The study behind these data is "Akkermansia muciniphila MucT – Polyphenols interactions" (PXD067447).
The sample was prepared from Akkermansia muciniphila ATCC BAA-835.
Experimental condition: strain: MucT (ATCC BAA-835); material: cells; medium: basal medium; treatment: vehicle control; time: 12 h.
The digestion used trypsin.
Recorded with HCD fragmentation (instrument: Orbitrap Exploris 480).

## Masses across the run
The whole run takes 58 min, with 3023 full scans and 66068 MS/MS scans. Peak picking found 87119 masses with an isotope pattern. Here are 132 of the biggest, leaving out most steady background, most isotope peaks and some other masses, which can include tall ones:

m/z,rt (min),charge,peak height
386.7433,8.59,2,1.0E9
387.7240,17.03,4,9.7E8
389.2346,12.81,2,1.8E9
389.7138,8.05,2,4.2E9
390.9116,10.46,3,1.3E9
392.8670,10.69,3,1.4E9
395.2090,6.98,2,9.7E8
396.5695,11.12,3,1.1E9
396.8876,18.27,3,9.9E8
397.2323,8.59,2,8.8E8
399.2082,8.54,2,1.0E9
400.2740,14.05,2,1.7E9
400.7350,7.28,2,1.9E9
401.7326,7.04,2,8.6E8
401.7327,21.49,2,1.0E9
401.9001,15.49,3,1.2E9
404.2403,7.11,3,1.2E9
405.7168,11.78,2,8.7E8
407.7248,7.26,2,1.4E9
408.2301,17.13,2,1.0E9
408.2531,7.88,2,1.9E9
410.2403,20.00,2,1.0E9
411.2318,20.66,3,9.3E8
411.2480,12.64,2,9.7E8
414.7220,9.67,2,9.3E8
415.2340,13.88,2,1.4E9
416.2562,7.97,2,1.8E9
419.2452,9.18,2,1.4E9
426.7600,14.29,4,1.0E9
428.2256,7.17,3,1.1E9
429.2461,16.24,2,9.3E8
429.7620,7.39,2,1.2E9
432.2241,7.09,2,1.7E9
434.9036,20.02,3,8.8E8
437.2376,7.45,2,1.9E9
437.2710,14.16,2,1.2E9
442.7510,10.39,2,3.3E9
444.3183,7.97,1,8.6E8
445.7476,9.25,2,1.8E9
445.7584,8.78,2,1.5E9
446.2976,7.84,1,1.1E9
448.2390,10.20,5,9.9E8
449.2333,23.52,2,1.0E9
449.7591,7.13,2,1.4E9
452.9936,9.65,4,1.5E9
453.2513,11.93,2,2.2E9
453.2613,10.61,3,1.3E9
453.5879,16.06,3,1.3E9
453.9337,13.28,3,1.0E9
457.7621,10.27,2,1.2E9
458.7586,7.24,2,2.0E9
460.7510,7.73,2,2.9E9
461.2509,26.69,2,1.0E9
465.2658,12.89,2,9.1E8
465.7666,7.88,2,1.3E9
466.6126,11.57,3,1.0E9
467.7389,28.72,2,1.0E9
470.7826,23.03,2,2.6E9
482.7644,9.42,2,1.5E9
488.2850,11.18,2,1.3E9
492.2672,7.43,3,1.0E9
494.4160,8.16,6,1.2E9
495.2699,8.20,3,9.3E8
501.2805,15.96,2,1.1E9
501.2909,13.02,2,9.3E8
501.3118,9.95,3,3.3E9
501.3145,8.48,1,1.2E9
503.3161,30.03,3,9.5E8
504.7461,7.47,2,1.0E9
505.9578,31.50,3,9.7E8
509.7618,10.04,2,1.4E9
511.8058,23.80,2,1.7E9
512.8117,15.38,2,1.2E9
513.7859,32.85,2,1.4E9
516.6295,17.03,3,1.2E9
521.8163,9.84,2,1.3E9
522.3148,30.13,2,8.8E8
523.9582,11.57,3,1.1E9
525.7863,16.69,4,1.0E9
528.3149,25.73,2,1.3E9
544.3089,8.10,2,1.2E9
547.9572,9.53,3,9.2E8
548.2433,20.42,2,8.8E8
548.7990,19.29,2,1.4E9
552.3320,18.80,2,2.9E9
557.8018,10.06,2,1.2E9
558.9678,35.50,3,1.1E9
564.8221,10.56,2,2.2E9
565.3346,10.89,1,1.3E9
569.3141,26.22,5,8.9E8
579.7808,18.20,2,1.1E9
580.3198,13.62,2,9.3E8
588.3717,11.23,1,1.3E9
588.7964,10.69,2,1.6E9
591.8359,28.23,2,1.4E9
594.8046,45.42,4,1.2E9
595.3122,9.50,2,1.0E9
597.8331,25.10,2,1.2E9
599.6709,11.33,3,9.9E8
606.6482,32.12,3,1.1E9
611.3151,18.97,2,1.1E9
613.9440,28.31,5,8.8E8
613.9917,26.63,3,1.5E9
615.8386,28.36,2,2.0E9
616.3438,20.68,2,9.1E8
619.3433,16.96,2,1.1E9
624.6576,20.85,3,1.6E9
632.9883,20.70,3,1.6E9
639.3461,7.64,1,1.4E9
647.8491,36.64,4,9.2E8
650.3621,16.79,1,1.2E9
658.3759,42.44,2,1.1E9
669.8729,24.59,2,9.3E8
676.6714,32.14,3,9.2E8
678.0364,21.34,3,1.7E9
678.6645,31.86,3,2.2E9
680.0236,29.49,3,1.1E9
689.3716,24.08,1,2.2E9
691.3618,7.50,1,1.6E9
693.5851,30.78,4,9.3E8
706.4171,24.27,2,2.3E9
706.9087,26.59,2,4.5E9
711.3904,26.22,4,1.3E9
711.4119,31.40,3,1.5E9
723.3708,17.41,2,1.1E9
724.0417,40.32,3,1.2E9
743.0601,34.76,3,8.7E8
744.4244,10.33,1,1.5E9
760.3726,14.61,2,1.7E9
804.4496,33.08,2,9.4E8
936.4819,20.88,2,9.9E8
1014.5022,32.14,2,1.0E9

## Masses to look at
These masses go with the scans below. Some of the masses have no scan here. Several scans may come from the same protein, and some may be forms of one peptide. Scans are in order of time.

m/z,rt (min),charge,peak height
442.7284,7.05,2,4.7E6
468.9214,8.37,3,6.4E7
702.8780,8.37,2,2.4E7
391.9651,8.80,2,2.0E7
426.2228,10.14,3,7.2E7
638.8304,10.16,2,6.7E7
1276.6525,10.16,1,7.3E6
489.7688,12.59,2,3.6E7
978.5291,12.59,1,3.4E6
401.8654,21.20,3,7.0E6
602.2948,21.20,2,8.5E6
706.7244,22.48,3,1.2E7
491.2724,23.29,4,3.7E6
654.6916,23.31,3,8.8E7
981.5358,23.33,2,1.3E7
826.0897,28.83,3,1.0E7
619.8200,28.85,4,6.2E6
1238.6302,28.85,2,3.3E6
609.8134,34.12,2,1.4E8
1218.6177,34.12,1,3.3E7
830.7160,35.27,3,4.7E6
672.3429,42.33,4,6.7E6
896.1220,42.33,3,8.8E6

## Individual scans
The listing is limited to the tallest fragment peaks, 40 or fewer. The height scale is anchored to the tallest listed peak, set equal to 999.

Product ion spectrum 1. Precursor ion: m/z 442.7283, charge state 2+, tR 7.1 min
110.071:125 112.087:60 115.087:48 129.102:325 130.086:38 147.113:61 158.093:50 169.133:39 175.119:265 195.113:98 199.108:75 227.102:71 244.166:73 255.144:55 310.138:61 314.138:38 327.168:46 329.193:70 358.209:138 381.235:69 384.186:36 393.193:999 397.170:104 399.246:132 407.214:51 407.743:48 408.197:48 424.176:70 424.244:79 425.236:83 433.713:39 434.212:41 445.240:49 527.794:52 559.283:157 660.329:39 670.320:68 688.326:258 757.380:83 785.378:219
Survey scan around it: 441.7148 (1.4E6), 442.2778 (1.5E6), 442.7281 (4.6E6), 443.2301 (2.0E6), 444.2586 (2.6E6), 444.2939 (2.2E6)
First choice: VPENSPGGK - 99%
Protein: Sulfatase (Amuc_1074, B2UR15)
Peak assignments: 129.102 y1-H2O, 130.086 y1-NH3, 147.113 y1, 169.133 a2, 199.108 int. PE-CO, 227.102 int. PE, 358.209 y4, 384.186 y8-H2O++, 393.193 y8++, 434.212 precursor-NH3++, 445.240 y5, 559.283 y6, 670.320 y7-H2O, 688.326 y7, 785.378 y8

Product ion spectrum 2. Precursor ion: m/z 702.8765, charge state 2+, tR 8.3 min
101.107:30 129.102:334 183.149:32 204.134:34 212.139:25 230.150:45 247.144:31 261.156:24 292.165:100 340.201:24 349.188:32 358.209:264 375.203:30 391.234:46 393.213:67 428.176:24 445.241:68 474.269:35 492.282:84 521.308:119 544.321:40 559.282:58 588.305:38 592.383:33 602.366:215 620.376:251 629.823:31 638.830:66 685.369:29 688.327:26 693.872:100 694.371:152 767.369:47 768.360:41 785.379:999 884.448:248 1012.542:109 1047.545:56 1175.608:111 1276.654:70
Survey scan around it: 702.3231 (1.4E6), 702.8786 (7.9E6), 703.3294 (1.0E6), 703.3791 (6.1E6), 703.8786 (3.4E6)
Compared with scan 1, the neutral mass is about 520.30 Da heavier. The peaks in common include that scan's y4, y5, y6, y7 and y8.
First choice: KTYKVPENSPGGK - 99%
Protein: Sulfatase (Amuc_1074, B2UR15)
Peak assignments: 101.107 a1, 129.102 y1-H2O, 204.134 y2, 212.139 b2-H2O, 230.150 b2, 261.156 y3, 292.165 int. YK, 340.201 y4-H2O, 358.209 y4, 375.203 b3-H2O, 391.234 int. YKV, 393.213 b3, 428.176 int. PENS, 445.241 y5, 492.282 int. TYKV, 521.308 b4, 559.282 y6, 588.305 y11++, 592.383 a5, 602.366 b5-H2O, 620.376 b5, 629.823 b12++, 638.830 y12++, 688.327 y7, 693.872 precursor-H2O++, 694.371 precursor-NH3++, 767.369 y8-H2O, 768.360 y8-NH3, 785.379 y8, 884.448 y9, 1012.542 y10, 1047.545 b9, 1175.608 y11, 1276.654 y12

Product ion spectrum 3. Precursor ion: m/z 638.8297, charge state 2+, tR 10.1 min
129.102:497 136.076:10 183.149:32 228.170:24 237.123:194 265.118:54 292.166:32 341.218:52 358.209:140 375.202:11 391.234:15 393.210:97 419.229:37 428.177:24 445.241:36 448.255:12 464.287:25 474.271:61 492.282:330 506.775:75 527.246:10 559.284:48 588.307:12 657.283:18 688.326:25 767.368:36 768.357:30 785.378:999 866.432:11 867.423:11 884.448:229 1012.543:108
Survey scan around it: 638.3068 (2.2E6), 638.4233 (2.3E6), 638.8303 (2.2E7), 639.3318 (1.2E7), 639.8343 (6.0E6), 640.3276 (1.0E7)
Against scan 2, this peptide measures about 128.09 Da lighter. Shared peaks include that scan's y4, y5, y6, y7, y8, y9, y10 and y11++. Shifted by that mass: scan 2's b3 to 265.118 (b2 here), b4 to 393.210 (b3 here), b5 to 492.282 (b4 here).
First choice: TYKVPENSPGGK - 99%
Protein: Sulfatase (Amuc_1074, B2UR15)
Peak assignments: 129.102 y1-H2O, 136.076 immonium Y, 228.170 int. KV, 237.123 a2, 265.118 b2, 292.166 int. YK, 358.209 y4, 375.202 b3-H2O, 391.234 int. YKV, 393.210 b3, 428.177 int. PENS, 445.241 y5, 464.287 a4, 474.271 b4-H2O, 492.282 b4, 506.775 y10++, 559.284 y6, 588.307 y11++, 688.326 y7, 767.368 y8-H2O, 768.357 y8-NH3, 785.378 y8, 866.432 y9-H2O, 867.423 y9-NH3, 884.448 y9, 1012.543 y10

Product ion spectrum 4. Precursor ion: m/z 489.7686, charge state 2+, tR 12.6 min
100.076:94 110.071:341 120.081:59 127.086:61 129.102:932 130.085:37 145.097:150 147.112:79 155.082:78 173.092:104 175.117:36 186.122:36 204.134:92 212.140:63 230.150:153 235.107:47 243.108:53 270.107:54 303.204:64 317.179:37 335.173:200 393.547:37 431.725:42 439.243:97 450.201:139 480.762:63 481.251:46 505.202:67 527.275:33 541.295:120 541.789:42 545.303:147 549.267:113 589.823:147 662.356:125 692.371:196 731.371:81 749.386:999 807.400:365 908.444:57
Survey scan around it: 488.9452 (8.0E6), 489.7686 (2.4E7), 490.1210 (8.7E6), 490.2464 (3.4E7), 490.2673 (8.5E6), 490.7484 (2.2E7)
First choice: TKSLVDGMK - 98%
Protein: Sulfatase (Amuc_1074, B2UR15)
Peak assignments: 129.102 y1-H2O, 130.085 y1-NH3, 147.112 y1, 212.140 b2-H2O, 230.150 b2, 317.179 b3, 335.173 y3, 439.243 y8++, 450.201 y4, 480.762 precursor-H2O++, 481.251 precursor-NH3++, 549.267 y5, 662.356 y6, 731.371 y7-H2O, 749.386 y7

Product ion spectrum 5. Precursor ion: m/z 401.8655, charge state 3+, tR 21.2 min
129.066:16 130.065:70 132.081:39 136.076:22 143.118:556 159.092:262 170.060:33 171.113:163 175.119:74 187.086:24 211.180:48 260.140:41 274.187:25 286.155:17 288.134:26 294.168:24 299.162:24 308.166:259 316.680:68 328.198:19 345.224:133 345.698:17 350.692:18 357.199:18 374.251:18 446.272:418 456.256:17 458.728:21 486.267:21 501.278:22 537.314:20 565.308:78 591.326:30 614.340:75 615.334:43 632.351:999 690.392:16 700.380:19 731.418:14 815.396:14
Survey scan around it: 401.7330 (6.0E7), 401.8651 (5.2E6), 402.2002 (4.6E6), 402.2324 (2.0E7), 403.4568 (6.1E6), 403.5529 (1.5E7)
First choice: TWTDYYAKR - 90%
Protein: Sulfatase (Amuc_1074, B2UR15)
Peak assignments: 136.076 immonium Y, 159.092 immonium W, 175.119 y1, 260.140 a2, 288.134 b2, 350.692 y5++, 374.251 y3, 458.728 y7++, 537.314 y4, 700.380 y5, 815.396 y6

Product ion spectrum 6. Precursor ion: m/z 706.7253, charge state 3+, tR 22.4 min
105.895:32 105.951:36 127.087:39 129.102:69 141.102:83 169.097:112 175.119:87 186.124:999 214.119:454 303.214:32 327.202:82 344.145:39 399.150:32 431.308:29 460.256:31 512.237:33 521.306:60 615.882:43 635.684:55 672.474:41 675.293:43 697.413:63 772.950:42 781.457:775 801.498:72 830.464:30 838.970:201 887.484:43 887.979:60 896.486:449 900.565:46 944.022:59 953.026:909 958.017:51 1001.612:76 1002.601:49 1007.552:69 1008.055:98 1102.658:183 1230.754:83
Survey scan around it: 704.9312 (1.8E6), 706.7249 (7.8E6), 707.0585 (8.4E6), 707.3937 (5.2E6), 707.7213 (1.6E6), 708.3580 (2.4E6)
First choice: NVIDDPAYKTTVEQLKKR - 99%
Protein: Sulfatase (Amuc_1074, B2UR15)
Peak assignments: 141.102 int. PA-CO, 169.097 int. PA, 175.119 y1, 186.124 a2, 214.119 b2, 303.214 y2, 327.202 b3, 344.145 int. IDD, 399.150 int. DDPA, 431.308 y3, 460.256 int. PAYK, 615.882 y10++, 635.684 y16+++, 697.413 y11++, 772.950 y13-NH3++, 781.457 y13++, 801.498 y6, 830.464 y14-NH3++, 838.970 y14++, 887.484 y15-H2O++, 887.979 y15-NH3++, 896.486 y15++, 900.565 y7, 944.022 y16-H2O++, 953.026 y16++, 1001.612 y8, 1102.658 y9, 1230.754 y10

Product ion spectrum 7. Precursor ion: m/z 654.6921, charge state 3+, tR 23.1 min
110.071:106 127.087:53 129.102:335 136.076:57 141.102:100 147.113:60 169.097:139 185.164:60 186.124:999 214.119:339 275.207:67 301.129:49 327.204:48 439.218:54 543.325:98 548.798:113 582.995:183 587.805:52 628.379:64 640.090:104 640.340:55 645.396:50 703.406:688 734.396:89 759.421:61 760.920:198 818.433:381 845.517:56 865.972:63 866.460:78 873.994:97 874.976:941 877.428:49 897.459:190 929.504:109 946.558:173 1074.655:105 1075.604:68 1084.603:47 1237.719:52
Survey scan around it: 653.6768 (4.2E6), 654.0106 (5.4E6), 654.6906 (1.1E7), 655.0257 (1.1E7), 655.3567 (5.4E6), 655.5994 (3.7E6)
Compared with scan 6, this peptide measures about 156.10 Da lighter. Recurring here: that scan's b2 and b3. Shifted by that mass: scan 6's y2 to 147.113 (y1 here), y3 to 275.207 (y2 here), y6 to 645.396 (y5 here), y8 to 845.517 (y7 here), y9 to 946.558 (y8 here).
First choice: NVIDDPAYKTTVEQLKK - 99%
Protein: Sulfatase (Amuc_1074, B2UR15)
Peak assignments: 129.102 y1-H2O, 136.076 immonium Y, 141.102 int. PA-CO, 147.113 y1, 169.097 int. PA, 186.124 a2, 214.119 b2, 275.207 y2, 327.204 b3, 645.396 y5, 703.406 y12++, 760.920 y13++, 818.433 y14++, 845.517 y7, 865.972 y15-H2O++, 866.460 y15-NH3++, 874.976 y15++, 946.558 y8, 1074.655 y9, 1237.719 y10

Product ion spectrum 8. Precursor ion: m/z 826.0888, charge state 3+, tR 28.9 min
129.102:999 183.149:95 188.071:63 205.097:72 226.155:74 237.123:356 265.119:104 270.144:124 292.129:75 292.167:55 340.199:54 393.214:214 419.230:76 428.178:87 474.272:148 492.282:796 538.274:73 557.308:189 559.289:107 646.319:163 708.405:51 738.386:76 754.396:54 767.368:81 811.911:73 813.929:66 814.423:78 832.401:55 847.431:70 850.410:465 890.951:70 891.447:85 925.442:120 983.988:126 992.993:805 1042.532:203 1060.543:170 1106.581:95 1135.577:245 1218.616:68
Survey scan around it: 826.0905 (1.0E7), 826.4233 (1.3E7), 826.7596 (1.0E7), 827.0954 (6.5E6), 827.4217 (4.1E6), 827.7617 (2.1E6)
Compared with scan 3, this peptide measures about 1199.60 Da heavier. Shared peaks include that scan's b2, b3 and b4. Moved by the same mass, divided by the ion's charge: that scan's y10++ to 1106.581 (y21++ here).
First choice: TYKVPENSPGGKGTPIPKFDASW - 90%
Protein: Sulfatase (Amuc_1074, B2UR15)
Peak assignments: 205.097 y1, 226.155 int. PK, 237.123 a2, 265.119 b2, 292.129 y2, 292.167 int. YK, 340.199 int. PGGK, 393.214 b3, 428.178 int. PENS, 474.272 b4-H2O, 492.282 b4, 559.289 int. PKFDA, 646.319 int. PKFDAS, 813.929 b16++, 832.401 y7-H2O, 850.410 y7, 983.988 y19-H2O++, 992.993 y19++, 1042.532 y20++, 1060.543 y9, 1106.581 y21++, 1218.616 y11

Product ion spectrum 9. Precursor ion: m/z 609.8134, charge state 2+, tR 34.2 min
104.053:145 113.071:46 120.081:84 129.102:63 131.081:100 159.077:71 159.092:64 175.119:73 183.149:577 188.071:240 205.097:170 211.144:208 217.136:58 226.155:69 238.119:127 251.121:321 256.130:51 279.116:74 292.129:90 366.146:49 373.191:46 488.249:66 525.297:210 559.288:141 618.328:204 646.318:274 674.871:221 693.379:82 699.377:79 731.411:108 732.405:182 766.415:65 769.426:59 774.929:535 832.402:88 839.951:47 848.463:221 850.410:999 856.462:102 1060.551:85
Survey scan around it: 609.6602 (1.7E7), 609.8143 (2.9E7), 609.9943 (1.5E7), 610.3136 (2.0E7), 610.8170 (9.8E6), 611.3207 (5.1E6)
Against scan 8, this peptide measures about 1257.63 Da lighter. The peaks in common include scan 8's y1, y2, y7 and y9.
First choice: GTPIPKFDASW - 99%
Protein: Sulfatase (Amuc_1074, B2UR15)
Peak assignments: 120.081 immonium F, 131.081 a2, 159.077 b2, 159.092 immonium W, 205.097 y1, 238.119 b3-H2O, 256.130 b3, 292.129 y2, 488.249 int. PKFD, 559.288 int. PKFDA, 646.318 int. PKFDAS, 832.402 y7-H2O, 850.410 y7, 856.462 b8, 1060.551 y9

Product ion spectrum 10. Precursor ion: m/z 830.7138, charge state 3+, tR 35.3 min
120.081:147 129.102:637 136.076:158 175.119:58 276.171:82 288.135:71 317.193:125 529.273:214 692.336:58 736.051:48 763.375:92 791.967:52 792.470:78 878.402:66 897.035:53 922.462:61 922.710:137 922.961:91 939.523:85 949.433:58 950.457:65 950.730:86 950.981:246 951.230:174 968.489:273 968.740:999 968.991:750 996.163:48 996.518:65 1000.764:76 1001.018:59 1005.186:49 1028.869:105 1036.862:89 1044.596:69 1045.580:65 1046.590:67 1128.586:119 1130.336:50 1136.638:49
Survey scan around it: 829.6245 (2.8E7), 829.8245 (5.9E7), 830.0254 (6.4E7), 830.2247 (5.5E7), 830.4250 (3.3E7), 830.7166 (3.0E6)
First choice: no peptide assigned

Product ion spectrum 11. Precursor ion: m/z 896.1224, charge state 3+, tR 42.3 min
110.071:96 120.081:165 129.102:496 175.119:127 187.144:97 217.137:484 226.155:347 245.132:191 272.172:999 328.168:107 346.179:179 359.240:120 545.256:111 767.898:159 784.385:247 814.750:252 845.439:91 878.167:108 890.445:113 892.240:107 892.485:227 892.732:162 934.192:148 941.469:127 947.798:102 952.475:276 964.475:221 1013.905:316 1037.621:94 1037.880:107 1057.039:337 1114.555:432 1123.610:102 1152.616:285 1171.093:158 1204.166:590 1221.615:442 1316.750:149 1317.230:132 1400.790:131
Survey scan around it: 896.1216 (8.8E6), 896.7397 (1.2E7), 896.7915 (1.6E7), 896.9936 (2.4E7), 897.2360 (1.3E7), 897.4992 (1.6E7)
First choice: MITIDGKYTEARVFTDELEDLAR - 90%
Protein: 3'-phosphate/5'-hydroxy nucleic acid ligase (Amuc_0909, B2UQK6)
Peak assignments: 120.081 immonium F, 175.119 y1, 217.137 a2, 245.132 b2, 328.168 b3-H2O, 346.179 b3, 359.240 y3, 767.898 y13++, 814.750 y21+++, 845.439 y7, 890.445 precursor-NH3+++, 964.475 y16++, 1057.039 y18++, 1114.555 y19++, 1171.093 y20++, 1221.615 y21++

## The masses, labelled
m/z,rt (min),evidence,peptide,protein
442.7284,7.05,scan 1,VPENSPGGK,Sulfatase (B2UR15)
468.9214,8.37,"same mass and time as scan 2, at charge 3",KTYKVPENSPGGK,Sulfatase (B2UR15)
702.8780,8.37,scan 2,KTYKVPENSPGGK,Sulfatase (B2UR15)
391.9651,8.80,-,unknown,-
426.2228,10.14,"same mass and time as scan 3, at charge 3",TYKVPENSPGGK,Sulfatase (B2UR15)
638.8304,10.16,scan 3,TYKVPENSPGGK,Sulfatase (B2UR15)
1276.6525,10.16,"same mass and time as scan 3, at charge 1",TYKVPENSPGGK,Sulfatase (B2UR15)
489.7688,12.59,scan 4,TKSLVDGMK,Sulfatase (B2UR15)
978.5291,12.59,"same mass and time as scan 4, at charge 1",TKSLVDGMK,Sulfatase (B2UR15)
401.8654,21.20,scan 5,TWTDYYAKR,Sulfatase (B2UR15)
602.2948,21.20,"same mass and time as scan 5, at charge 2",TWTDYYAKR,Sulfatase (B2UR15)
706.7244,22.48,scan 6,NVIDDPAYKTTVEQLKKR,Sulfatase (B2UR15)
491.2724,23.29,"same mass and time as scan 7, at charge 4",NVIDDPAYKTTVEQLKK,Sulfatase (B2UR15)
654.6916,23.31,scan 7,NVIDDPAYKTTVEQLKK,Sulfatase (B2UR15)
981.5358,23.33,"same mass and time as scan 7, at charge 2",NVIDDPAYKTTVEQLKK,Sulfatase (B2UR15)
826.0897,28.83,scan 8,TYKVPENSPGGKGTPIPKFDASW,Sulfatase (B2UR15)
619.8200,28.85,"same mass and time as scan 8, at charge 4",TYKVPENSPGGKGTPIPKFDASW,Sulfatase (B2UR15)
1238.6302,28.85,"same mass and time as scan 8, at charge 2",TYKVPENSPGGKGTPIPKFDASW,Sulfatase (B2UR15)
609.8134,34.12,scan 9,GTPIPKFDASW,Sulfatase (B2UR15)
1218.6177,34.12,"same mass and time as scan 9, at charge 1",GTPIPKFDASW,Sulfatase (B2UR15)
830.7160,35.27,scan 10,unknown,-
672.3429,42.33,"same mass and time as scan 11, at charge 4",MITIDGKYTEARVFTDELEDLAR,3'-phosphate/5'-hydroxy nucleic acid ligase (B2UQK6)
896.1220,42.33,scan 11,MITIDGKYTEARVFTDELEDLAR,3'-phosphate/5'-hydroxy nucleic acid ligase (B2UQK6)

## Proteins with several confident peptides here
- Scans 1, 2, 3, 4, 5, 6, 7, 8 and 9: 9 peptides of Sulfatase (Amuc_1074, B2UR15). These scans cover residues 295-312, 506-523 and 529-552 of its 552 residues.